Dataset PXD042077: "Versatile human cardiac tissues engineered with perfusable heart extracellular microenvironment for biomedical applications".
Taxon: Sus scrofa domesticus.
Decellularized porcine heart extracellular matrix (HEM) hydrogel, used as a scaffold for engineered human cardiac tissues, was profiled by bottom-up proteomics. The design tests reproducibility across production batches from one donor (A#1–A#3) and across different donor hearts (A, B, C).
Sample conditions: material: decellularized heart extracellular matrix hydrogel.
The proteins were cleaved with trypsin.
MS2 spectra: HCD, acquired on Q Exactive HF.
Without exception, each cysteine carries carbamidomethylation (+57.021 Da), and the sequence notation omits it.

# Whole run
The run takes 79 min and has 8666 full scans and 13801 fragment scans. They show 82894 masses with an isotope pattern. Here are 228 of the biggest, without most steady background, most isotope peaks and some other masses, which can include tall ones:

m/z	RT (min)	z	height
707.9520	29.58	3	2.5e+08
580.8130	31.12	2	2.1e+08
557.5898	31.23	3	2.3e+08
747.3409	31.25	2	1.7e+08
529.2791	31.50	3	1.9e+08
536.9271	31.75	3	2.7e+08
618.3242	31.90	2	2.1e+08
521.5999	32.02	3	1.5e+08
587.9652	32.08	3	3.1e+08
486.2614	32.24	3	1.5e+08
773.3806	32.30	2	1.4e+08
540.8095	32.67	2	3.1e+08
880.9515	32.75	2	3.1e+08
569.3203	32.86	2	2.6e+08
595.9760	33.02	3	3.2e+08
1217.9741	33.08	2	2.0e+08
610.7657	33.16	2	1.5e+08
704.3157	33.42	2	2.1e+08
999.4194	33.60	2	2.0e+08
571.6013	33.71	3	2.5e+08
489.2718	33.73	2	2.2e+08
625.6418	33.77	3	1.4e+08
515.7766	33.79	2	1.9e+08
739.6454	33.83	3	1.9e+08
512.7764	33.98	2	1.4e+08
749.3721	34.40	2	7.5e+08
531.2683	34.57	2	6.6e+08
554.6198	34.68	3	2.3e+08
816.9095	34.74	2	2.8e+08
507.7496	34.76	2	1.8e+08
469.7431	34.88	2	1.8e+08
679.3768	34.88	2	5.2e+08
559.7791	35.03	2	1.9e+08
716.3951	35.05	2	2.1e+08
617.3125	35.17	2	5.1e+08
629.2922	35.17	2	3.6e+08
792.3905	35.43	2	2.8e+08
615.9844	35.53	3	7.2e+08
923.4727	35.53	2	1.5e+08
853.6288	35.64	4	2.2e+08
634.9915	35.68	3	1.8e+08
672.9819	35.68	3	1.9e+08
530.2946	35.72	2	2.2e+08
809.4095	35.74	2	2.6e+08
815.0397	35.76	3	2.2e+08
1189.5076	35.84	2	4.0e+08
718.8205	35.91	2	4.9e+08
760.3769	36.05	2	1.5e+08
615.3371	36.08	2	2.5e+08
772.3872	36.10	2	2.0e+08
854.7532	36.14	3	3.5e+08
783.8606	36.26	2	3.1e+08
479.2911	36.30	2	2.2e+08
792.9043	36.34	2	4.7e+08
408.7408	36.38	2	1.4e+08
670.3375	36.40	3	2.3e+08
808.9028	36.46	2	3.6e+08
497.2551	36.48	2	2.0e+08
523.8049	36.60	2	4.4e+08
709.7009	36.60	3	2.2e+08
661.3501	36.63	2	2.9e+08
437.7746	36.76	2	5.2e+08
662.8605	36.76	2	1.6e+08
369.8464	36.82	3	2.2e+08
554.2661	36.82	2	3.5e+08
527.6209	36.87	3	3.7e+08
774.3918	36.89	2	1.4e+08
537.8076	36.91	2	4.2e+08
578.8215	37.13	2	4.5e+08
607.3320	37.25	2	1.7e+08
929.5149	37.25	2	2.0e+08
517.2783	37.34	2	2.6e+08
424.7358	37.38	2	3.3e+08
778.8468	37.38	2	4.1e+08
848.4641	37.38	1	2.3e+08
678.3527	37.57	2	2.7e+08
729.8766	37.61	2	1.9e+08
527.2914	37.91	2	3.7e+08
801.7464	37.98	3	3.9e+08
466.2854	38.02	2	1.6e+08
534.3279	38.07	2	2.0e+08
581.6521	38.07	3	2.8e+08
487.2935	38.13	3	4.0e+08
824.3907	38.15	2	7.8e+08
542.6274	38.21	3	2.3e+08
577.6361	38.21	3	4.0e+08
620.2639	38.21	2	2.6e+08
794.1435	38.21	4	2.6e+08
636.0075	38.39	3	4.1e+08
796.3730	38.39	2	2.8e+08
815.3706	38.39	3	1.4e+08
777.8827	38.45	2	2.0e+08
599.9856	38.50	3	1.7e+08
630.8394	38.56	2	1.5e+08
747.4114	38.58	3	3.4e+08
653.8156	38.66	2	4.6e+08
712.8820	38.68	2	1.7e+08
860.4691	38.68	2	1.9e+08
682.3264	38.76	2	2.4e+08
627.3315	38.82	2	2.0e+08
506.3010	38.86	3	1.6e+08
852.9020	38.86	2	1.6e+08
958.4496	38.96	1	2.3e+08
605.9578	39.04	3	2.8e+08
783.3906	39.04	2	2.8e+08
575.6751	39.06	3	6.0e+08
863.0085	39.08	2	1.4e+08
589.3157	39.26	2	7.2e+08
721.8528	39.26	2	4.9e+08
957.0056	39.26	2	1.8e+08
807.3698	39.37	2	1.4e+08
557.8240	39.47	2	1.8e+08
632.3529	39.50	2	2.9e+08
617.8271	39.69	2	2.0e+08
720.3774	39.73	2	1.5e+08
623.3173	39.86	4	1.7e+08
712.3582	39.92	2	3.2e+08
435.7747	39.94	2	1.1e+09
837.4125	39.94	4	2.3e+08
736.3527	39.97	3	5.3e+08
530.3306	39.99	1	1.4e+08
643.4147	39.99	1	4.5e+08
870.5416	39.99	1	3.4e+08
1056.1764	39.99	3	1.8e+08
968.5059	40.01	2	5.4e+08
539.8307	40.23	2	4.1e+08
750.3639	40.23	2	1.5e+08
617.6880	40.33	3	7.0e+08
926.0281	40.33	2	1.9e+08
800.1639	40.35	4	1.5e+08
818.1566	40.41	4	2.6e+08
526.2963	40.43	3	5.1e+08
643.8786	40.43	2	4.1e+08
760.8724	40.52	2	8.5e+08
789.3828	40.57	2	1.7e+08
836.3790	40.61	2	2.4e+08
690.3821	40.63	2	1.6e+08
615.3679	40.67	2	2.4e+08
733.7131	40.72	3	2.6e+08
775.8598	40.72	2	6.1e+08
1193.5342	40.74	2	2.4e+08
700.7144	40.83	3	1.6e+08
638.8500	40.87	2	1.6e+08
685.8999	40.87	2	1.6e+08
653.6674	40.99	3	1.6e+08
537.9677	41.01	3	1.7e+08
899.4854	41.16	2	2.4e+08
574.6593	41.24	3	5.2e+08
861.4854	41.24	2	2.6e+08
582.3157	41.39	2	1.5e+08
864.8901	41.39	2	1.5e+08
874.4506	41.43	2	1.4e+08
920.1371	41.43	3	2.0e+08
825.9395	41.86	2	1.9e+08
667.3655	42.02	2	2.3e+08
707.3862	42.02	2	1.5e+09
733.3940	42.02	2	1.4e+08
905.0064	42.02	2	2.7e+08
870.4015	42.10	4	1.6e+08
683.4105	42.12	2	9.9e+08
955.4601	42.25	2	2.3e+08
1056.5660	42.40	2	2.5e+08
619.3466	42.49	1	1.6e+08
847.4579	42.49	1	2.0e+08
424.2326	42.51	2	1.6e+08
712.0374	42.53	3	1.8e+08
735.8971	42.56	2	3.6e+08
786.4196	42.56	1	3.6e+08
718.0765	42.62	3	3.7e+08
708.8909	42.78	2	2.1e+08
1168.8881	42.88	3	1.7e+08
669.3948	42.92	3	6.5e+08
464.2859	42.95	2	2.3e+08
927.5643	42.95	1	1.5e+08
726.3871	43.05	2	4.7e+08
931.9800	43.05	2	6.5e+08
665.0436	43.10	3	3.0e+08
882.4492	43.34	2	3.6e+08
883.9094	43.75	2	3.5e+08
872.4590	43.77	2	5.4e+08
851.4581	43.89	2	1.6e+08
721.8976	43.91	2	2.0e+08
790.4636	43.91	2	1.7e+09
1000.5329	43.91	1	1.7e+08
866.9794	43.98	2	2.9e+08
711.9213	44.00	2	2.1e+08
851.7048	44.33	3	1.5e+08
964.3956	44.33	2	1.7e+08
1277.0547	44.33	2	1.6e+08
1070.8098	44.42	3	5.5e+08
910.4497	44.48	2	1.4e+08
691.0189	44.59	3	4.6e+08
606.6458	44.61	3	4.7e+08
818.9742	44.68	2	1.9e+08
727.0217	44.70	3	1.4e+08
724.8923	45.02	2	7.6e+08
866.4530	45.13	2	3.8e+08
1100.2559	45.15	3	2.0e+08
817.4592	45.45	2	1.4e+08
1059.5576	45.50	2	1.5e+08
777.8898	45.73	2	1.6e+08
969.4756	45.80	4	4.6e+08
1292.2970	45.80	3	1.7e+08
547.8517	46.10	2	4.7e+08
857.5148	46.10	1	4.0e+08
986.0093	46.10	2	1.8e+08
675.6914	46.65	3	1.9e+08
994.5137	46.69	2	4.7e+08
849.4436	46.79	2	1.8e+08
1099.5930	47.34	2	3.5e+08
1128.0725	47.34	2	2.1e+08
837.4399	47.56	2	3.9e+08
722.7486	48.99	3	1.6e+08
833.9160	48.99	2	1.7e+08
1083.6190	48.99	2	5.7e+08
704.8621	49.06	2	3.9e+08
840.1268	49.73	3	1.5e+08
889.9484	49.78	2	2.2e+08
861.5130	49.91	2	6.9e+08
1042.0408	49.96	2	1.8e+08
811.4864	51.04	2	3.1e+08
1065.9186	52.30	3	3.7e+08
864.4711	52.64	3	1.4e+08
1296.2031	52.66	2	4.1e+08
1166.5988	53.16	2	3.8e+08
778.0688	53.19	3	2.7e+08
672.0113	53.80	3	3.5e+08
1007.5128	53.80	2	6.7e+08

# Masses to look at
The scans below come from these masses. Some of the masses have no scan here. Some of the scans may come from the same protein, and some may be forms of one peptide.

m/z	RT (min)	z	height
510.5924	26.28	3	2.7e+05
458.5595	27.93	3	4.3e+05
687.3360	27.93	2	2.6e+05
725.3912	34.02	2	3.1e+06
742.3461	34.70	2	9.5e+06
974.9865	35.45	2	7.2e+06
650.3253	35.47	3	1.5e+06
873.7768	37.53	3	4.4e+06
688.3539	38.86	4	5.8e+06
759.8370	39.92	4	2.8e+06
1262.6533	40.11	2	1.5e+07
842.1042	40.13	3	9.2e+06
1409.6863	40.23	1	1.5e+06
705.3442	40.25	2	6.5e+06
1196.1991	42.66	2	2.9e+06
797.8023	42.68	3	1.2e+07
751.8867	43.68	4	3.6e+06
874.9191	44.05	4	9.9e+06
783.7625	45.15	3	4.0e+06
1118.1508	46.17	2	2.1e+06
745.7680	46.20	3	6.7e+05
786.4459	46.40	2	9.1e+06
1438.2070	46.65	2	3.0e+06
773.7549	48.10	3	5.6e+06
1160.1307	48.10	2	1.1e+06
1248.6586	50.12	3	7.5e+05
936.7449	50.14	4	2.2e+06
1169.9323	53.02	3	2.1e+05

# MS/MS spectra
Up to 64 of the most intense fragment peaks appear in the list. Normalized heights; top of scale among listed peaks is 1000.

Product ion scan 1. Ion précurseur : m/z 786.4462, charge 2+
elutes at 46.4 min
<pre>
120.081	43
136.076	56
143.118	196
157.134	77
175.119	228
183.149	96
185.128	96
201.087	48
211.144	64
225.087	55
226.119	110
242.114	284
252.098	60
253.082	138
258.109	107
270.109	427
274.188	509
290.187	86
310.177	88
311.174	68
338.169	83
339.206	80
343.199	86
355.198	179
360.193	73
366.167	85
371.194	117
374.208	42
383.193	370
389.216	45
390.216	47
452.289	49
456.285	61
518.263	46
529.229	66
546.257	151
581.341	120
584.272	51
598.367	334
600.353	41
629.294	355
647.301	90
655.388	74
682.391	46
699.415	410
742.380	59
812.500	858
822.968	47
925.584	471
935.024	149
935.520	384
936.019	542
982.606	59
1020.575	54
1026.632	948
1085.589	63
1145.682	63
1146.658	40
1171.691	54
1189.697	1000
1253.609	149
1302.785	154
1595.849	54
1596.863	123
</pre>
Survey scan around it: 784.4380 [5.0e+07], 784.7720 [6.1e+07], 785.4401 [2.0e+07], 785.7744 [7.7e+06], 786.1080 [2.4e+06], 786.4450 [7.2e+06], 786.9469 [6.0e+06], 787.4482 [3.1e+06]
Labelled peaks: immonium Y = 136.076 | y_1 = 175.119 | int(PI-CO) = 183.149 | int(PI) = 211.144 | a_3 = 242.114 | b_3-H2O = 252.098 | b_3 = 270.109 | int(PNV) = 311.174 | a_4 = 355.198 | int(PIY) = 374.208 | b_4 = 383.193 | a_5 = 518.263 | b_5 = 546.257 | y_5-NH3 = 581.341 | y_5 = 598.367 | b_6-H2O = 629.294 | b_6 = 647.301 | y_6-NH3 = 682.391 | y_6 = 699.415 | b_7-H2O = 742.380 | y_7 = 812.500 | y_8 = 925.584 | y_9 = 1026.632 | y_10-H2O = 1171.691 | y_10 = 1189.697 | y_11 = 1302.785
Shortlist:
* GDPIYTIITPNVLR [confident]

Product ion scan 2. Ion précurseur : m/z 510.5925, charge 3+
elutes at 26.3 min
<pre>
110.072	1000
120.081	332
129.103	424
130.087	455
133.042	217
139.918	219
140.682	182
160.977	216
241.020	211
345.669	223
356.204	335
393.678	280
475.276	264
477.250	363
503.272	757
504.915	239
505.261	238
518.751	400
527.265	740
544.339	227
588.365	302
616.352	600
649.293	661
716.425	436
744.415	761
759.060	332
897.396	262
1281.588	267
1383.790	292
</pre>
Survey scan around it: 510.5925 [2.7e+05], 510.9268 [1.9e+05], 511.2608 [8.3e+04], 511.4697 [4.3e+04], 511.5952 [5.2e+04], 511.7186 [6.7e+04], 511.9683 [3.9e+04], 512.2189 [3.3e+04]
Labelled peaks: immonium H = 110.072 | immonium F = 120.081 | y_1-H2O = 129.103 | y_1-NH3 = 130.087 | immonium C(cam) = 133.042 | b_3 = 356.204 | y_7(2+) = 393.678 | a_4 = 475.276 | y_4 = 477.250 | b_4 = 503.272 | precursor-NH3(3+) = 504.915 | b_9-NH3(2+) = 518.751 | b_9(2+) = 527.265 | a_5 = 588.365 | b_5 = 616.352 | y_6 = 649.293 | b_6 = 744.415 | y_8-NH3 = 897.396
Shortlist:
* RAQFIQHGDACVK [confident]

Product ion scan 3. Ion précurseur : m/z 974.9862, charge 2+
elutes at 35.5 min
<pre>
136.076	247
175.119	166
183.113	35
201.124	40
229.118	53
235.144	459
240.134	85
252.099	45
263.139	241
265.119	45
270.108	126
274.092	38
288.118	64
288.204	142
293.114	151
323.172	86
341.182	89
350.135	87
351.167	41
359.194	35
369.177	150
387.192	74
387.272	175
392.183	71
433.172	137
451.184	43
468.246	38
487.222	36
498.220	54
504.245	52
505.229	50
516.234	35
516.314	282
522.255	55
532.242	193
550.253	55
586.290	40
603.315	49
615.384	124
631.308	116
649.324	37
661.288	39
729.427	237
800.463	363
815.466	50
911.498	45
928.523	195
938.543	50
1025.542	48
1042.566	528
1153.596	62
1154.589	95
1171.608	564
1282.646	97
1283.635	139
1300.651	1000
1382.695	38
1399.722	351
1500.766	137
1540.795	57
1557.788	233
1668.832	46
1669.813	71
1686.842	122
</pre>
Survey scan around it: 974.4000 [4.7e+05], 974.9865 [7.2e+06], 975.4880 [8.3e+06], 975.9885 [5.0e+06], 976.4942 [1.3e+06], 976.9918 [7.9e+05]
Labelled peaks: immonium Y = 136.076 | y_1 = 175.119 | int(TV-H2O) = 183.113 | int(TV) = 201.124 | int(VE) = 229.118 | a_2 = 235.144 | b_2 = 263.139 | int(YE-CO) = 265.119 | int(EGT-H2O) = 270.108 | int(EGT) = 288.118 | y_2 = 288.204 | int(YE) = 293.114 | int(YEG) = 350.135 | y_3 = 387.272 | b_3 = 392.183 | int(YEGT) = 451.184 | y_4 = 516.314 | a_5 = 522.255 | b_5-H2O = 532.242 | b_5 = 550.253 | y_5 = 615.384 | b_6-H2O = 631.308 | b_6 = 649.324 | y_6 = 729.427 | y_7 = 800.463 | y_8-NH3 = 911.498 | y_8 = 928.523 | y_9-NH3 = 1025.542 | y_9 = 1042.566 | y_10-H2O = 1153.596 | y_10-NH3 = 1154.589 | y_10 = 1171.608 | y_11-H2O = 1282.646 | y_11-NH3 = 1283.635 | y_11 = 1300.651 | y_12-NH3 = 1382.695 | y_12 = 1399.722 | y_13 = 1500.766 | y_14 = 1557.788 | y_15-H2O = 1668.832 | y_15-NH3 = 1669.813 | y_15 = 1686.842
Shortlist:
* VYEGTVEENQANVEVLR [confident]

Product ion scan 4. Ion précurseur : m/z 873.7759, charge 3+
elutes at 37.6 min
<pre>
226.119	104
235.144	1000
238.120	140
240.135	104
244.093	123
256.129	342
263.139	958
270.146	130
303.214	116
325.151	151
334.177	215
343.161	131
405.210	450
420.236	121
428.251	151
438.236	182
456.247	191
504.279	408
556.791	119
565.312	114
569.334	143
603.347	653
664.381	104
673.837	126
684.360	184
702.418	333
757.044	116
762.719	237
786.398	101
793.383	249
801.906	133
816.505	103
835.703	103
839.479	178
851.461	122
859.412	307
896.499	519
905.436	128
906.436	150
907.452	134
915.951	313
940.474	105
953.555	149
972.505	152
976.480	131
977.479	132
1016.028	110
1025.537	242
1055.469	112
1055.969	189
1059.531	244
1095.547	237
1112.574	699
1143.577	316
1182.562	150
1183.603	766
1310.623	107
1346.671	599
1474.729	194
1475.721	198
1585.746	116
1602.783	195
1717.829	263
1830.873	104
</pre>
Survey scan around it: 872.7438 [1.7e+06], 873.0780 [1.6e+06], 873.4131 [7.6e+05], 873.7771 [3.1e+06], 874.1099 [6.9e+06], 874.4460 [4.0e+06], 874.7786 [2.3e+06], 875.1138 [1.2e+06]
Labelled peaks: a_2 = 235.144 | int(PAS-H2O) = 238.120 | int(APA) = 240.135 | int(DQ) = 244.093 | int(PAS) = 256.129 | b_2 = 263.139 | b_3 = 334.177 | int(PASS) = 343.161 | y_3 = 405.210 | y_7(2+) = 420.236 | int(PASSL) = 456.247 | y_4 = 504.279 | y_10(2+) = 556.791 | int(PASSLL) = 569.334 | y_5 = 603.347 | y_12(2+) = 673.837 | y_6 = 702.418 | y_21(3+) = 762.719 | y_22(3+) = 786.398 | y_14-NH3(2+) = 793.383 | y_14(2+) = 801.906 | y_7 = 839.479 | y_15(2+) = 859.412 | y_8 = 896.499 | y_16-NH3(2+) = 907.452 | y_16(2+) = 915.951 | y_17(2+) = 972.505 | y_18(2+) = 1016.028 | y_9 = 1025.537 | y_19(2+) = 1059.531 | y_10-NH3 = 1095.547 | y_10 = 1112.574 | y_21(2+) = 1143.577 | y_11 = 1183.603 | y_12 = 1346.671 | y_13 = 1474.729 | y_13 13C = 1475.721 | y_14-NH3 = 1585.746 | y_14 = 1602.783 | y_15 = 1717.829 | y_16 = 1830.873
Shortlist:
* VYAPASSLLDQQYASEGHVVVTER [confident]
Likely also present: IPAGPAPDADAAGDSGASDEWVFDRK/3 at m/z 872.41, with y_2 = 303.214 | y_4 = 565.312 | y_5 = 664.381 | b_10 = 905.436 | b_11 = 976.480

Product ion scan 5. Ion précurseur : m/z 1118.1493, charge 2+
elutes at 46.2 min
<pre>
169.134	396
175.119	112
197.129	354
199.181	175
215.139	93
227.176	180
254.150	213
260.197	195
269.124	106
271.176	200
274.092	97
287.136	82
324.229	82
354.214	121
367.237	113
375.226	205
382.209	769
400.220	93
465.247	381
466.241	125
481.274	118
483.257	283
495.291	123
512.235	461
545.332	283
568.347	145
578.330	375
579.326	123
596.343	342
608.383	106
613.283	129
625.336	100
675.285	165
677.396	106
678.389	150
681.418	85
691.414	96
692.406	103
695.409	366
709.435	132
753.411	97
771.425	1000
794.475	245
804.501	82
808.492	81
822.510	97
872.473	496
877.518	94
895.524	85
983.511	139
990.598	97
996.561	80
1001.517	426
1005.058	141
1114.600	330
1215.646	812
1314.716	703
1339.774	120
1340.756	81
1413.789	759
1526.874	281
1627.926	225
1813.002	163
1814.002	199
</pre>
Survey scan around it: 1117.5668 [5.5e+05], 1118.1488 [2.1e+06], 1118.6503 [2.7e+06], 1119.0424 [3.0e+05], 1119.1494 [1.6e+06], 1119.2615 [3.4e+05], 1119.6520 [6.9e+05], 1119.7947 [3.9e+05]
Labelled peaks: int(PV-CO) = 169.134 | int(PV) = 197.129 | a_2 = 199.181 | int(TI) = 215.139 | b_2 = 227.176 | int(PVG) = 254.150 | y_2 = 260.197 | int(GQT-H2O) = 269.124 | int(GQT) = 287.136 | b_3 = 324.229 | int(LPVG) = 367.237 | y_3 = 375.226 | int(PVGQ) = 382.209 | int(GQTI) = 400.220 | int(PVGQT) = 483.257 | int(PEGID) = 512.235 | y_5 = 545.332 | int(PVGQTI) = 596.343 | b_6 = 608.383 | b_7-H2O = 691.414 | b_7-NH3 = 692.406 | b_7 = 709.435 | y_7-H2O = 753.411 | y_7 = 771.425 | b_8-H2O = 804.501 | b_8 = 822.510 | y_8 = 872.473 | y_9-H2O = 983.511 | y_19-NH3(2+) = 996.561 | y_9 = 1001.517 | y_19(2+) = 1005.058 | y_10 = 1114.600 | y_11 = 1215.646 | y_12 = 1314.716 | y_13 = 1413.789 | y_14 = 1526.874 | y_15 = 1627.926 | y_17 = 1813.002 | y_17 13C = 1814.002
Shortlist:
* LLPVGQTIVVTIETPEGIDIK [confident]

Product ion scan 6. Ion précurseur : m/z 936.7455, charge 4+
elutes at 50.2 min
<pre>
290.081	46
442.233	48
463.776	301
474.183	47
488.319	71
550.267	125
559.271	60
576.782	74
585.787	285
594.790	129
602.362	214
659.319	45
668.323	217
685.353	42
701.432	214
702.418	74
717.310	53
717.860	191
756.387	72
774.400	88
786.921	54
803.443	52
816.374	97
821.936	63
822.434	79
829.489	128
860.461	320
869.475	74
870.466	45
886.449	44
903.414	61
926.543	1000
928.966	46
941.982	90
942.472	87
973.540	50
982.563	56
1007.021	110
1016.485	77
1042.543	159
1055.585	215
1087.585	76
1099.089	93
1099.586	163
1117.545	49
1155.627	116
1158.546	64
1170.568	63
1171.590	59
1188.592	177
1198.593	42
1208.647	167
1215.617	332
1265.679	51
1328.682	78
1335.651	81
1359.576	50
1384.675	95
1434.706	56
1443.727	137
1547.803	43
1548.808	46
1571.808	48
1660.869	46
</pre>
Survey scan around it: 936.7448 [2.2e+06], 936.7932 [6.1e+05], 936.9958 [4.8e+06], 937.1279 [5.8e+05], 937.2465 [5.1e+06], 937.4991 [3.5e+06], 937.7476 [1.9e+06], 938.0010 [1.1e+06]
Labelled peaks: int(CE) = 290.081 | int(ALQE) = 442.233 | y_8(2+) = 463.776 | b_4 = 474.183 | y_4 = 488.319 | b_10-H2O(2+) = 550.267 | b_10(2+) = 559.271 | b_11-H2O(2+) = 585.787 | b_11(2+) = 594.790 | y_5 = 602.362 | b_12-H2O(2+) = 659.319 | b_12(2+) = 668.323 | y_6 = 701.432 | b_6 = 717.310 | b_13(2+) = 717.860 | b_14(2+) = 774.400 | b_7 = 816.374 | y_14(2+) = 821.936 | b_15-NH3(2+) = 822.434 | y_7 = 829.489 | y_15(2+) = 886.449 | b_8 = 903.414 | y_8 = 926.543 | y_16-NH3(2+) = 941.982 | y_17(2+) = 1007.021 | b_9 = 1016.485 | y_18(2+) = 1042.543 | y_9 = 1055.585 | y_19(2+) = 1099.089 | y_19(2+) 13C = 1099.586 | b_10 = 1117.545 | y_20(2+) = 1155.627 | b_11-H2O = 1170.568 | b_11 = 1188.592 | y_10-NH3 = 1198.593 | b_22(2+) = 1208.647 | y_10 = 1215.617 | y_11 = 1328.682 | b_12 = 1335.651 | b_13 = 1434.706 | y_12 = 1443.727 | b_14 = 1547.803 | b_14 13C = 1548.808 | y_13 = 1571.808 | b_15 = 1660.869
Shortlist:
* NTEEKDVSLTAFVLIALQEAKDICEPQVNSLLR [confident]

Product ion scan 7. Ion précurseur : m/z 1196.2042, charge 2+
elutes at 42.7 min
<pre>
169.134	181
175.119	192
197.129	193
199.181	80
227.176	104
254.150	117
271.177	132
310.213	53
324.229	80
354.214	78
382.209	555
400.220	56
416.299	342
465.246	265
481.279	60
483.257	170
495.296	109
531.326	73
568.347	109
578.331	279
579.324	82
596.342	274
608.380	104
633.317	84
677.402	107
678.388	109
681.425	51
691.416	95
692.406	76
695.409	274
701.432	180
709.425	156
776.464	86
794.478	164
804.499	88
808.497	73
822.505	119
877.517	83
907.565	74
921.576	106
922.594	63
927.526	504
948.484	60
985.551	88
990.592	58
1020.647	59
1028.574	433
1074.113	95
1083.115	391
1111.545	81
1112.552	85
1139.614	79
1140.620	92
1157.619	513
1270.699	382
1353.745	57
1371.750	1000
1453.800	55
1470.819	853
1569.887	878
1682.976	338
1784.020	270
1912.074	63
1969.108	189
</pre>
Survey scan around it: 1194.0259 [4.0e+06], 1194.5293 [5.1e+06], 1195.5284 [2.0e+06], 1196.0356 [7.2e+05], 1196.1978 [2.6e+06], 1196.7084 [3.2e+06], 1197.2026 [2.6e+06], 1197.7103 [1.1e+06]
Compared with scan 5, this peptide measures about 156.11 Da heavier. Recurring here: scan 5's b_2, b_3, b_6, b_7 and b_8. Shifted by that mass: scan 5's y_2 to 416.299 (y_3 here), y_3 to 531.326 (y_4 here), y_5 to 701.432 (y_6 here), y_7 to 927.526 (y_8 here), y_8 to 1028.574 (y_9 here).
Labelled peaks: int(PV-CO) = 169.134 | y_1 = 175.119 | int(PV) = 197.129 | a_2 = 199.181 | b_2 = 227.176 | int(PVG) = 254.150 | int(LPV) = 310.213 | b_3 = 324.229 | int(PVGQ) = 382.209 | int(GQTI) = 400.220 | y_3 = 416.299 | int(PVGQT) = 483.257 | y_4 = 531.326 | int(PVGQTI) = 596.342 | b_6 = 608.380 | b_7-H2O = 691.416 | y_6 = 701.432 | b_7 = 709.425 | b_8-H2O = 804.499 | b_8 = 822.505 | b_9 = 921.576 | y_8 = 927.526 | b_10 = 1020.647 | y_9 = 1028.574 | y_20-H2O(2+) = 1074.113 | y_20(2+) = 1083.115 | y_10-H2O = 1139.614 | y_10-H2O 13C = 1140.620 | y_10 = 1157.619 | y_11 = 1270.699 | y_12-H2O = 1353.745 | y_12 = 1371.750 | y_13-NH3 = 1453.800 | y_13 = 1470.819 | y_14 = 1569.887 | y_15 = 1682.976 | y_16 = 1784.020 | y_17 = 1912.074 | y_18 = 1969.108
Shortlist:
* LLPVGQTIVVTIETPEGIDIKR [confident]

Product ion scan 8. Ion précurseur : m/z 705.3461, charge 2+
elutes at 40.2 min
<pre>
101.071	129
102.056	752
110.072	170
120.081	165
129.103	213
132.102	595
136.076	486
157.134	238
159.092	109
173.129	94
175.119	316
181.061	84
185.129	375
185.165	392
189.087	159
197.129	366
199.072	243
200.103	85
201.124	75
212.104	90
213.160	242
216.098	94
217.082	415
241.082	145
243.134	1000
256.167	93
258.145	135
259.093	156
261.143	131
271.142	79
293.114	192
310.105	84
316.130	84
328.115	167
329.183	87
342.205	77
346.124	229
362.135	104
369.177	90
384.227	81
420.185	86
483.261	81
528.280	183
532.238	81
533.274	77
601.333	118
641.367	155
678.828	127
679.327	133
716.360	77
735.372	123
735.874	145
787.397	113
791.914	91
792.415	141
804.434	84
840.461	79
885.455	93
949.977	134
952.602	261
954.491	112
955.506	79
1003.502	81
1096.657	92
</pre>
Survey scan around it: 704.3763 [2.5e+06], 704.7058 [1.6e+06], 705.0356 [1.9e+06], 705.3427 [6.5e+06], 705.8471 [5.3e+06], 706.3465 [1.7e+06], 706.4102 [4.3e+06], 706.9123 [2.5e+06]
Labelled peaks: immonium Q = 101.071 | immonium E = 102.056 | y_1 = 132.102 | immonium Y = 136.076 | a_2 = 157.134 | b_2 = 185.129 | y_2-H2O = 243.134 | b_3 = 256.167 | int(SGL) = 258.145 | y_2 = 261.143 | int(AAQ) = 271.142 | int(ESE-H2O) = 328.115 | int(ESE) = 346.124 | b_4 = 384.227 | b_6 = 528.280 | b_7 = 641.367 | b_8-NH3 = 787.397 | b_8 = 804.434
Shortlist:
* LAAQSGLYESEEL [confident]

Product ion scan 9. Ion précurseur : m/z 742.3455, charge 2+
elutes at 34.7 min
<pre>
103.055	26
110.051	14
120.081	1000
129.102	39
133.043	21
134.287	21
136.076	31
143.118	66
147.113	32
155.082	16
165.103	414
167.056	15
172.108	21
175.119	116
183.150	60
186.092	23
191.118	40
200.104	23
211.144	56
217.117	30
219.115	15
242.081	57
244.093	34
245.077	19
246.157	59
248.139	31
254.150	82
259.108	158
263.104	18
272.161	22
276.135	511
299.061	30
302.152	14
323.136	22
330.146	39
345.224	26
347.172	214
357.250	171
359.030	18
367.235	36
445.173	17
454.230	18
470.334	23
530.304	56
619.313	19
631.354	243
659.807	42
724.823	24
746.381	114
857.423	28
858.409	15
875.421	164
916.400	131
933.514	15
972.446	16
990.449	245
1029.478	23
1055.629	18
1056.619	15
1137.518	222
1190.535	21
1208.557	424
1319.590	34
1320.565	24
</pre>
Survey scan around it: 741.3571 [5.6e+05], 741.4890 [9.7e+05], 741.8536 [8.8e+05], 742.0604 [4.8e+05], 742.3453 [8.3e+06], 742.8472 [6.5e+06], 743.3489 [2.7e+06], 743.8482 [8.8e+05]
Labelled peaks: immonium F = 120.081 | int(QA-CO) = 172.108 | y_1 = 175.119 | int(AF-CO) = 191.118 | int(QA) = 200.104 | int(AF) = 219.115 | int(DE) = 245.077 | y_2 = 246.157 | a_2 = 248.139 | b_2-NH3 = 259.108 | int(FD) = 263.104 | b_2 = 276.135 | b_3-NH3 = 330.146 | y_3 = 345.224 | b_3 = 347.172 | y_5 = 530.304 | y_6 = 631.354 | y_12-H2O(2+) = 659.807 | y_7 = 746.381 | y_8 = 875.421 | y_9-H2O = 972.446 | y_9 = 990.449 | y_10 = 1137.518 | y_11-H2O = 1190.535 | y_11 = 1208.557 | y_12-NH3 = 1319.590
Shortlist:
* FQAFDEDTGQVAR [confident]

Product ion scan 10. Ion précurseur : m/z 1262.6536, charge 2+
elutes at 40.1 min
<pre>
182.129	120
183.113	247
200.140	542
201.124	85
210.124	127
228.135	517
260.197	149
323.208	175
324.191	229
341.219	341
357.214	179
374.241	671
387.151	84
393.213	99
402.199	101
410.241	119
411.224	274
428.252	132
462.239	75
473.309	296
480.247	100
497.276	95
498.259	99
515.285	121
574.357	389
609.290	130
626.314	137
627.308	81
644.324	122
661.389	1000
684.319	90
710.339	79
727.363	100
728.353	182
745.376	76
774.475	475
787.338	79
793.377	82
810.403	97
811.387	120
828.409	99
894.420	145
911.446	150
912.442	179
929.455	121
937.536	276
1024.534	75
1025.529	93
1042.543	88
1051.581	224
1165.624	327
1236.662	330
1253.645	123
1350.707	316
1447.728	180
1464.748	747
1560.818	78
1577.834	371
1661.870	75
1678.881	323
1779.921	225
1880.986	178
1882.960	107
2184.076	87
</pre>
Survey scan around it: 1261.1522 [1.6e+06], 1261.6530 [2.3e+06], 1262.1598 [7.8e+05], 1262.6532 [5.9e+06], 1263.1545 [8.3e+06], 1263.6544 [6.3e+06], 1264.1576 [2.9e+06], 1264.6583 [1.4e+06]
Labelled peaks: int(LS-H2O) = 183.113 | a_2 = 200.140 | int(LS) = 201.124 | b_2-H2O = 210.124 | b_2 = 228.135 | y_2 = 260.197 | b_3-H2O = 323.208 | b_3-NH3 = 324.191 | b_3 = 341.219 | y_3-NH3 = 357.214 | y_3 = 374.241 | int(STVN) = 402.199 | b_4-H2O = 410.241 | b_4-NH3 = 411.224 | b_4 = 428.252 | y_4 = 473.309 | b_5-H2O = 497.276 | b_5-NH3 = 498.259 | b_5 = 515.285 | y_5 = 574.357 | b_6-H2O = 626.314 | b_6 = 644.324 | y_6 = 661.389 | b_7-H2O = 727.363 | b_7-NH3 = 728.353 | b_7 = 745.376 | y_7 = 774.475 | b_8-H2O = 828.409 | b_9-H2O = 929.455 | y_8 = 937.536 | b_10-H2O = 1042.543 | y_9 = 1051.581 | y_10 = 1165.624 | y_11 = 1236.662 | precursor-H2O(2+) = 1253.645 | y_12 = 1350.707 | y_13-NH3 = 1447.728 | y_13 = 1464.748 | y_14-NH3 = 1560.818 | y_14 = 1577.834 | y_15 = 1678.881 | y_16 = 1779.921 | y_17 = 1880.986 | y_20 = 2184.076
Shortlist:
* QVLSSETTTLNNANNYLSTVNIK [confident]

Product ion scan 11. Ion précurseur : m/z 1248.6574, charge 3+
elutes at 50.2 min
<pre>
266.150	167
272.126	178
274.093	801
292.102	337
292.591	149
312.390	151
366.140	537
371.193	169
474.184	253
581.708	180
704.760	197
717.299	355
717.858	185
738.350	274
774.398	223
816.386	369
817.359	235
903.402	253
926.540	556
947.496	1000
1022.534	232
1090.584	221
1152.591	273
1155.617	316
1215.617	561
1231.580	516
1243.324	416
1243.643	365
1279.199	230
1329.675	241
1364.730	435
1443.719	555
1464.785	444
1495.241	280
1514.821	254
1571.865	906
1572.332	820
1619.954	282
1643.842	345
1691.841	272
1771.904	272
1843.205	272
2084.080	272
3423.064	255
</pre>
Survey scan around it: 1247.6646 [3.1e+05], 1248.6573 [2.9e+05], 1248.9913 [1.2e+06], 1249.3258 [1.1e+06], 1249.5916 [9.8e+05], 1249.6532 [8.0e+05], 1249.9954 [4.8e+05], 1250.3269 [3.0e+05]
Same neutral mass as scan 6, at another charge and at about the same time. The peaks in common include that scan's b_7, b_8, b_13(2+), b_14(2+), y_8, y_10, y_12 and y_20(2+).
Labelled peaks: int(LQE) = 371.193 | b_4 = 474.184 | b_6 = 717.299 | b_13(2+) = 717.858 | b_14(2+) = 774.398 | b_7 = 816.386 | b_8 = 903.402 | y_8 = 926.540 | y_19-NH3(2+) = 1090.584 | y_20(2+) = 1155.617 | y_10 = 1215.617 | y_24(2+) = 1364.730 | y_12 = 1443.719 | y_26(2+) = 1464.785 | y_28(2+) = 1571.865 | b_15-NH3 = 1643.842 | y_15 = 1771.904 | y_18 = 2084.080
Shortlist:
* NTEEKDVSLTAFVLIALQEAKDICEPQVNSLLR [probable]

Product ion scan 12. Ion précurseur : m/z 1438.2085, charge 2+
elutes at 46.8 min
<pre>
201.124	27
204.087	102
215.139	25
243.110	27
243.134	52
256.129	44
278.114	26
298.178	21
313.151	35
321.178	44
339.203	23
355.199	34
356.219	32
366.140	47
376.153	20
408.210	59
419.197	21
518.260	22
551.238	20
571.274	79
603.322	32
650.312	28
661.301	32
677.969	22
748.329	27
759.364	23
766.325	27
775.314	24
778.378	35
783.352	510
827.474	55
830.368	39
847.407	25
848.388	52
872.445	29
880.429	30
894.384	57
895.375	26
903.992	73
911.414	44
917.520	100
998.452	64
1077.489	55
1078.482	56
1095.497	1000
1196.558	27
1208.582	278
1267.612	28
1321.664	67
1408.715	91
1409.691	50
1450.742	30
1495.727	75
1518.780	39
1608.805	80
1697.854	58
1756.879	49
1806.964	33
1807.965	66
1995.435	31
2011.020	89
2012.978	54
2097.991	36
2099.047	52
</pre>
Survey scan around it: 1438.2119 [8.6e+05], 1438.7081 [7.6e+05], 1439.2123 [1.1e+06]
Labelled peaks: b_2 = 201.124 | int(NQ) = 243.110 | int(SPA) = 256.129 | int(YN) = 278.114 | int(LPS) = 298.178 | int(QSP) = 313.151 | y_3 = 321.178 | b_4-H2O = 355.199 | int(PDY) = 376.153 | y_4 = 408.210 | b_5-H2O = 518.260 | y_5 = 571.274 | b_6 = 650.312 | y_7-NH3 = 766.325 | b_7 = 778.378 | y_7 = 783.352 | b_8-H2O = 847.407 | b_8-NH3 = 848.388 | y_8-NH3 = 894.384 | y_8 = 911.414 | y_9 = 998.452 | y_10-H2O = 1077.489 | y_10-NH3 = 1078.482 | y_10 = 1095.497 | y_11 = 1208.582 | b_12 = 1267.612 | y_12 = 1321.664 | y_13 = 1408.715 | y_14 = 1495.727 | y_15 = 1608.805 | y_19 = 2011.020
Shortlist:
* VTATYNQSPASFLSSILPSQPDYSSSK [confident]

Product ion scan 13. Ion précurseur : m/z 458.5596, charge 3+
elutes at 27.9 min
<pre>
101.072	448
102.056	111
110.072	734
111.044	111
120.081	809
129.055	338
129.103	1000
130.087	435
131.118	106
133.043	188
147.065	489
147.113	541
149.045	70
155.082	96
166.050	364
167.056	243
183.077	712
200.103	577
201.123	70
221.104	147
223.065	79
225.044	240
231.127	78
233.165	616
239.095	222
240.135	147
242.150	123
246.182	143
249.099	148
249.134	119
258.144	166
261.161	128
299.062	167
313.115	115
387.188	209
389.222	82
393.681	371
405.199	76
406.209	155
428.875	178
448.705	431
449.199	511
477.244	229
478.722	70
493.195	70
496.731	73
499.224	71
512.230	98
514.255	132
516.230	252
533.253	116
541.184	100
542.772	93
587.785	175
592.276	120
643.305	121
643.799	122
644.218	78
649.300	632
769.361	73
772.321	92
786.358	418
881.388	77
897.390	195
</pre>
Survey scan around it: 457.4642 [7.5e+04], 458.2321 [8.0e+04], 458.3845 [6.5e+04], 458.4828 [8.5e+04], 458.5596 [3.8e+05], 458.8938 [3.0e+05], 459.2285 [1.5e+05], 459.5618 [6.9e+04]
Against scan 2, the neutral mass is about 156.10 Da lighter. The peaks in common include that scan's y_4, y_6 and y_7(2+). Shifted by that mass: scan 2's b_3 to 200.103 (b_2 here).
Labelled peaks: immonium Q = 101.072 | immonium H = 110.072 | immonium F = 120.081 | y_1-H2O = 129.103 | y_1-NH3 = 130.087 | immonium C(cam) = 133.043 | y_1 = 147.113 | b_2-NH3 = 183.077 | b_2 = 200.103 | int(FI-CO) = 233.165 | int(IQ) = 242.150 | y_2 = 246.182 | int(FI) = 261.161 | int(QFI) = 389.222 | y_7(2+) = 393.681 | y_3 = 406.209 | y_8-H2O(2+) = 448.705 | y_8-NH3(2+) = 449.199 | y_4 = 477.244 | y_9(2+) = 514.255 | y_10(2+) = 587.785 | y_5 = 592.276 | y_11-NH3(2+) = 643.305 | y_6 = 649.300 | y_7 = 786.358 | y_8-NH3 = 897.390
Shortlist:
* AQFIQHGDACVK [confident]

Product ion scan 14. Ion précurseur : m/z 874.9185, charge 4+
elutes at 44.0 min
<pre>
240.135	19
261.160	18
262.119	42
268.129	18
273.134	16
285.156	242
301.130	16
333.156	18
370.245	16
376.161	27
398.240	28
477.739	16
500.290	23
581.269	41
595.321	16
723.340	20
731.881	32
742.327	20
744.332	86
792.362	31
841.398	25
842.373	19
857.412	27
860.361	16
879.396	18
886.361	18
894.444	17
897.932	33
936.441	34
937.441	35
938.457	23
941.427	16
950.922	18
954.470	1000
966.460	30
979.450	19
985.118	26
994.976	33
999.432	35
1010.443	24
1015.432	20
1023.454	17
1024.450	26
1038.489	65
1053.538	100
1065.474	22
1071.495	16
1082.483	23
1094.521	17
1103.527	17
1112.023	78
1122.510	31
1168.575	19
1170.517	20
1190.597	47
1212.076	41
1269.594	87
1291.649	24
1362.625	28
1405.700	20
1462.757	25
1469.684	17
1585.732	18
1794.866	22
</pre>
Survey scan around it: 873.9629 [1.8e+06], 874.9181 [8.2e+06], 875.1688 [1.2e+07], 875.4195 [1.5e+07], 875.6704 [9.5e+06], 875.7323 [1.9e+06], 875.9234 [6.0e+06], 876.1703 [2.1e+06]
Labelled peaks: int(LF) = 261.160 | int(FN) = 262.119 | b_3-NH3 = 268.129 | int(NW-CO) = 273.134 | b_3 = 285.156 | int(NW) = 301.130 | int(GQF) = 333.156 | a_4 = 370.245 | int(FNN) = 376.161 | b_4 = 398.240 | y_8(2+) = 477.739 | y_5 = 581.269 | int(PIYSFD) = 723.340 | y_6 = 744.332 | y_7 = 857.412 | y_16(2+) = 897.932 | y_8-NH3 = 937.441 | y_8 = 954.470 | y_17(2+) = 966.460 | y_18(2+) = 994.976 | y_19(2+) = 1038.489 | y_9 = 1053.538 | y_28(3+) = 1071.495 | y_20(2+) = 1112.023 | y_21(2+) = 1168.575 | y_10 = 1190.597 | y_22(2+) = 1212.076 | y_23(2+) = 1269.594 | y_11 = 1291.649 | y_24(2+) = 1362.625 | y_12 = 1405.700 | y_16 = 1794.866
Shortlist:
* GQVLFNNWDSIFSGHGGQFNTHVPIYSFDGR [confident]

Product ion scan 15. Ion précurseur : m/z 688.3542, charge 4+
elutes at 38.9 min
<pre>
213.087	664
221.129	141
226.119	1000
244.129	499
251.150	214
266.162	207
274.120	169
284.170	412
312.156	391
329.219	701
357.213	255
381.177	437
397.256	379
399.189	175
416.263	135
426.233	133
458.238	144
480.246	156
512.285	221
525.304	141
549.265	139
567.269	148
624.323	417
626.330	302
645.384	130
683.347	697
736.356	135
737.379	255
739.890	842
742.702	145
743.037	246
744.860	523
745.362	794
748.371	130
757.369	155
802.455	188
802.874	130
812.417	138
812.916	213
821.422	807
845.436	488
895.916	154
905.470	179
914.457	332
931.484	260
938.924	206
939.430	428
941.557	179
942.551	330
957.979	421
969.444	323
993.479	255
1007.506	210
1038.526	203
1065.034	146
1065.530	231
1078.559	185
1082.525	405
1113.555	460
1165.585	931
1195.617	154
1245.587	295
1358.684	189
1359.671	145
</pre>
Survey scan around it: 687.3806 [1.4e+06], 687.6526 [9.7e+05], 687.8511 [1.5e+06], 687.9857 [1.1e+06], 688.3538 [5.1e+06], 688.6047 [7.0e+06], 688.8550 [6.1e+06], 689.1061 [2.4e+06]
Labelled peaks: int(PD) = 213.087 | b_3-H2O = 226.119 | b_3 = 244.129 | int(LH) = 251.150 | y_2-H2O = 266.162 | int(SW) = 274.120 | y_2 = 284.170 | int(PDV) = 312.156 | a_4 = 329.219 | b_4 = 357.213 | int(PAPD) = 381.177 | y_3 = 397.256 | int(PDVS) = 399.189 | int(PAPDV) = 480.246 | y_4 = 512.285 | b_6 = 525.304 | y_11(2+) = 626.330 | y_12(2+) = 683.347 | b_8 = 737.379 | y_13(2+) = 739.890 | y_19(3+) = 742.702 | y_19(3+) 13C = 743.037 | y_14-H2O(2+) = 812.417 | y_14-NH3(2+) = 812.916 | y_14(2+) = 821.422 | b_17(2+) = 905.470 | y_15(2+) = 914.457 | y_16(2+) = 957.979 | y_17(2+) = 1007.506 | y_9 = 1038.526 | y_18(2+) = 1065.034 | y_18(2+) 13C = 1065.530 | y_19(2+) = 1113.555
Shortlist:
* VSGLPAPDVSWYLNGRPVQSDDLHK [confident]

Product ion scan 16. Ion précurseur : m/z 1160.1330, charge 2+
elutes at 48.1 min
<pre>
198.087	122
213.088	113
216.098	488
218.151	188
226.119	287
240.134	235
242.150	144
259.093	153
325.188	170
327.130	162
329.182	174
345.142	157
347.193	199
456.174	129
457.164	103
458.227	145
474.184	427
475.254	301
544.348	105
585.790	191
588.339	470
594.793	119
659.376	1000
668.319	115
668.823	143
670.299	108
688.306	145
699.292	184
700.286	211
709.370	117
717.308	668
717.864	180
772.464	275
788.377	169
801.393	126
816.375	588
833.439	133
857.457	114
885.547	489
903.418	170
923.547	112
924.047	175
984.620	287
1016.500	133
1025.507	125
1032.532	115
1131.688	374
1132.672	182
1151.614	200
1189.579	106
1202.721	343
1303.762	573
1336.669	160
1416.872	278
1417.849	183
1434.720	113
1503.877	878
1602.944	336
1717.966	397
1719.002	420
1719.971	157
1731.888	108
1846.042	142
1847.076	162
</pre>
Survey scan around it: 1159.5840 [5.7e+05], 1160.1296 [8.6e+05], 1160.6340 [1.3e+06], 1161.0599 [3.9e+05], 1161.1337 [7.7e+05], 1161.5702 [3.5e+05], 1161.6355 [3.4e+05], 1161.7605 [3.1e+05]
Compared with scan 11, the neutral mass is about 1424.70 Da lighter. Recurring here: scan 11's b_4, b_6, b_7, b_8 and b_13(2+). Shifted by that mass: scan 11's y_18 to 659.376 (y_6 here).
Labelled peaks: b_2-H2O = 198.087 | b_2 = 216.098 | y_2 = 218.151 | int(LQ) = 242.150 | int(EE) = 259.093 | b_3-H2O = 327.130 | y_3-H2O = 329.182 | b_3 = 345.142 | y_3 = 347.193 | b_4-H2O = 456.174 | b_4-NH3 = 457.164 | y_4-NH3 = 458.227 | b_4 = 474.184 | y_4 = 475.254 | b_11-H2O(2+) = 585.790 | y_5 = 588.339 | b_11(2+) = 594.793 | y_6 = 659.376 | b_12(2+) = 668.319 | b_12(2+) 13C = 668.823 | b_6-H2O = 699.292 | b_6-NH3 = 700.286 | b_6 = 717.308 | b_13(2+) = 717.864 | y_7 = 772.464 | a_7 = 788.377 | b_7 = 816.375 | b_16-H2O(2+) = 857.457 | y_8 = 885.547 | b_8 = 903.418 | y_17(2+) = 923.547 | y_17(2+) 13C = 924.047 | y_9 = 984.620 | b_9 = 1016.500 | y_10 = 1131.688 | precursor-NH3(2+) = 1151.614 | y_11 = 1202.721 | y_12 = 1303.762 | y_13 = 1416.872 | b_13 = 1434.720 | y_14 = 1503.877 | y_15 = 1602.944 | y_16 = 1717.966 | y_17 = 1846.042
Shortlist:
* NTEEKDVSLTAFVLIALQEAK [confident]

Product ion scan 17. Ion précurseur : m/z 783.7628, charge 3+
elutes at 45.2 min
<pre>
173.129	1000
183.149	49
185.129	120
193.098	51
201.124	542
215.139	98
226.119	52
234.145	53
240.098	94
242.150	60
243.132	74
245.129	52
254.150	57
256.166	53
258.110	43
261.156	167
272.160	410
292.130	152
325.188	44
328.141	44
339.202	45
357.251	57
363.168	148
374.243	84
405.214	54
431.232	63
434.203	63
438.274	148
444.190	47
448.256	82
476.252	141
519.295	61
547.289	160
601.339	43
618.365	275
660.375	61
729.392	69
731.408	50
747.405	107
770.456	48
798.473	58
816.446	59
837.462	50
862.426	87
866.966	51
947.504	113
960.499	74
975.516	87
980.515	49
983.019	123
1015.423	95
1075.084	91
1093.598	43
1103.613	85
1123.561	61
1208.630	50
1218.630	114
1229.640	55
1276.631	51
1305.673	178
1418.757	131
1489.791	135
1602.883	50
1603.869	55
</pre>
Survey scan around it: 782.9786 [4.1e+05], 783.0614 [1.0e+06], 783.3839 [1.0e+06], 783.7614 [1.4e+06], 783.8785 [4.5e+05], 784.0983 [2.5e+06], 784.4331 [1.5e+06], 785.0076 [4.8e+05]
Labelled peaks: a_2 = 173.129 | int(AI) = 185.129 | b_2 = 201.124 | int(IAG) = 242.150 | int(PF) = 245.129 | b_3-H2O = 254.150 | int(AIA) = 256.166 | y_2 = 261.156 | b_3 = 272.160 | int(AGY) = 292.130 | int(AGYA) = 363.168 | y_3 = 374.243 | int(IAGY) = 405.214 | b_5-H2O = 438.274 | y_5-NH3 = 601.339 | y_5 = 618.365 | b_8-H2O = 729.392 | b_8 = 747.405 | y_15(2+) = 837.462 | y_7 = 862.426 | y_17(2+) = 947.504 | y_8 = 975.516 | y_18(2+) = 983.019 | y_20(2+) = 1075.084 | y_9 = 1103.613 | y_10 = 1218.630 | y_11 = 1305.673 | y_12 = 1418.757 | y_13 = 1489.791 | b_16 = 1602.883
Shortlist:
* TVAIAGYALALSDKLDEPFLNK [confident]

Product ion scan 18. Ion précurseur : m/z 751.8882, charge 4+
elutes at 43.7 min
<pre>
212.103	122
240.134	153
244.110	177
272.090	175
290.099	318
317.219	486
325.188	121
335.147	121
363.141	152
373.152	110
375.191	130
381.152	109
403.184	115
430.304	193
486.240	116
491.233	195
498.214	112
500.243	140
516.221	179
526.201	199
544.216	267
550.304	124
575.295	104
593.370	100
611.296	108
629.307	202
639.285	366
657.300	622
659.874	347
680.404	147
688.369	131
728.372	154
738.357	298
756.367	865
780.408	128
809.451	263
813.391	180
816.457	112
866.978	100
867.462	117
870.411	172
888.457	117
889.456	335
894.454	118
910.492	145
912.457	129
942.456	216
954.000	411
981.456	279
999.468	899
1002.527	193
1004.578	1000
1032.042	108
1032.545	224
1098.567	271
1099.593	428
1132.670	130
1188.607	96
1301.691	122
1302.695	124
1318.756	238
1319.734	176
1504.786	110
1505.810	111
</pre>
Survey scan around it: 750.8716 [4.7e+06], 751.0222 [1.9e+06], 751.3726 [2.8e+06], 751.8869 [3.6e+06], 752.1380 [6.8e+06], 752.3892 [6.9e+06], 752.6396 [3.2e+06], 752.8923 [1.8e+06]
Labelled peaks: int(PN) = 212.103 | int(WG) = 244.110 | int(SSD-H2O) = 272.090 | int(SSD) = 290.099 | y_3 = 317.219 | int(PNI) = 325.188 | b_4-H2O = 363.141 | int(WGE) = 373.152 | b_4 = 381.152 | int(SSDL) = 403.184 | y_4 = 430.304 | b_9-H2O(2+) = 491.233 | b_9(2+) = 500.243 | a_5 = 516.221 | b_5-H2O = 526.201 | b_5 = 544.216 | y_5 = 593.370 | a_6 = 629.307 | b_6-H2O = 639.285 | b_6 = 657.300 | y_12(2+) = 659.874 | y_6 = 680.404 | y_19(3+) = 688.369 | a_7 = 728.372 | b_7-H2O = 738.357 | b_7 = 756.367 | y_14(2+) = 809.451 | y_15(2+) = 866.978 | y_16(2+) = 910.492 | b_8 = 942.456 | y_17(2+) = 954.000 | b_9-H2O = 981.456 | b_9 = 999.468 | y_9 = 1004.578 | y_19(2+) = 1032.042 | y_19(2+) 13C = 1032.545 | y_10 = 1132.670 | y_12-NH3 = 1301.691 | y_12-NH3 13C = 1302.695 | y_12 = 1318.756 | y_13 = 1504.786
Shortlist:
* EGGHYLVWGVSSDLWGEKPNISYIIGK [confident]

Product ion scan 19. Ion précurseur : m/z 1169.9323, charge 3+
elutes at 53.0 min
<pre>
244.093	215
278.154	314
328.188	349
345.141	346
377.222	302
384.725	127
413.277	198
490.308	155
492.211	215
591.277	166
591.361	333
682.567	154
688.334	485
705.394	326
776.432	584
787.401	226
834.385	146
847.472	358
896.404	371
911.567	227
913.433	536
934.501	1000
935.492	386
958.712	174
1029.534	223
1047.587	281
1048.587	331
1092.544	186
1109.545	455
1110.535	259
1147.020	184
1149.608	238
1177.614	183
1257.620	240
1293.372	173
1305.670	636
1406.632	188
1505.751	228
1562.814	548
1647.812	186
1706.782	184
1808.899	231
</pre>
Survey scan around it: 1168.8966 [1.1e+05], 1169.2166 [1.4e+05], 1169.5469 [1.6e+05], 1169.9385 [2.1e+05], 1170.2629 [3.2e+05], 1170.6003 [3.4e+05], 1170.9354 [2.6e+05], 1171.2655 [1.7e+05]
Labelled peaks: int(NE) = 244.093 | y_2 = 278.154 | b_3 = 328.188 | int(TQD) = 345.141 | y_3 = 377.222 | y_4 = 490.308 | int(FTQD) = 492.211 | y_5 = 591.361 | int(PVFTQD) = 688.334 | y_6 = 705.394 | y_7 = 776.432 | y_8 = 847.472 | b_8-NH3 = 896.404 | b_8 = 913.433 | y_9 = 934.501 | y_10 = 1047.587 | y_10 13C = 1048.587 | b_10 = 1109.545 | y_12 = 1305.670 | y_15 = 1562.814
Shortlist:
* VLDINDNEPVFTQDVFVGSIEELSAANTLVMK [probable]

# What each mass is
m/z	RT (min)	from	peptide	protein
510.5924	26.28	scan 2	RAQFIQHGDACVK	C3
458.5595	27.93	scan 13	AQFIQHGDACVK	C3
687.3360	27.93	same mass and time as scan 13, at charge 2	AQFIQHGDACVK	C3
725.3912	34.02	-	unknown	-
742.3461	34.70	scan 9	FQAFDEDTGQVAR	Cadherin domain-containing protein (A0A8D0QMC6)
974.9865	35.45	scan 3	VYEGTVEENQANVEVLR	Cadherin domain-containing protein (A0A8D0QMC6)
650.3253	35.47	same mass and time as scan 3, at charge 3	VYEGTVEENQANVEVLR	Cadherin domain-containing protein (A0A8D0QMC6)
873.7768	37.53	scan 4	VYAPASSLLDQQYASEGHVVVTER	Cadherin domain-containing protein (A0A8D0QMC6)
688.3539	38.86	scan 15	VSGLPAPDVSWYLNGRPVQSDDLHK	MYOT
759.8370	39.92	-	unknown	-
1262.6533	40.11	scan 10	QVLSSETTTLNNANNYLSTVNIK	C3
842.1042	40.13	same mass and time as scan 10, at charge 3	QVLSSETTTLNNANNYLSTVNIK	C3
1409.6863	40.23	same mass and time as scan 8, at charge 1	LAAQSGLYESEEL	MYOT
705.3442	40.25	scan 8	LAAQSGLYESEEL	MYOT
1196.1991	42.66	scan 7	LLPVGQTIVVTIETPEGIDIKR	C3
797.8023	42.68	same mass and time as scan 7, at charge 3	LLPVGQTIVVTIETPEGIDIKR	C3
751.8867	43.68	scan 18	EGGHYLVWGVSSDLWGEKPNISYIIGK	C3
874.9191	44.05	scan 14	GQVLFNNWDSIFSGHGGQFNTHVPIYSFDGR	Collagen alpha-1(XV) chain (A0A480QLU3)
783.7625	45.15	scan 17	TVAIAGYALALSDKLDEPFLNK	C3
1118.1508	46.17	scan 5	LLPVGQTIVVTIETPEGIDIK	C3
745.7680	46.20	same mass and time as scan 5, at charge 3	LLPVGQTIVVTIETPEGIDIK	C3
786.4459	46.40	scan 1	GDPIYTIITPNVLR	C3
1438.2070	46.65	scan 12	VTATYNQSPASFLSSILPSQPDYSSSK	MYOT
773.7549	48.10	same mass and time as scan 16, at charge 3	NTEEKDVSLTAFVLIALQEAK	C3
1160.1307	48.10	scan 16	NTEEKDVSLTAFVLIALQEAK	C3
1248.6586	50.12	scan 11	NTEEKDVSLTAFVLIALQEAKDICEPQVNSLLR	C3
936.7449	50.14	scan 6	NTEEKDVSLTAFVLIALQEAKDICEPQVNSLLR	C3
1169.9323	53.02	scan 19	VLDINDNEPVFTQDVFVGSIEELSAANTLVMK	Cadherin domain-containing protein (A0A8D0QMC6)

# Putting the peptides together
- Scans 1, 2, 5, 6, 7, 10, 11, 13, 16, 17 and 18: 10 peptides of Complement C3 (C3, P01025). These scans cover residues 22-35, 67-89, 155-176, 708-720, 1133-1165, 1186-1207 and 1596-1622 of its 1661 residues.
- Scans 3, 4, 9 and 19: 4 peptides of Cadherin domain-containing protein (A0A8D0QMC6). These scans cover residues 155-186, 282-298, 419-431 and 976-999 of its 1127 residues.
- Scans 8, 12 and 15: 3 peptides of Myotilin (MYOT, A0A8D1LJR6). These scans cover residues 222-248, 411-435 and 624-636 of its 636 residues.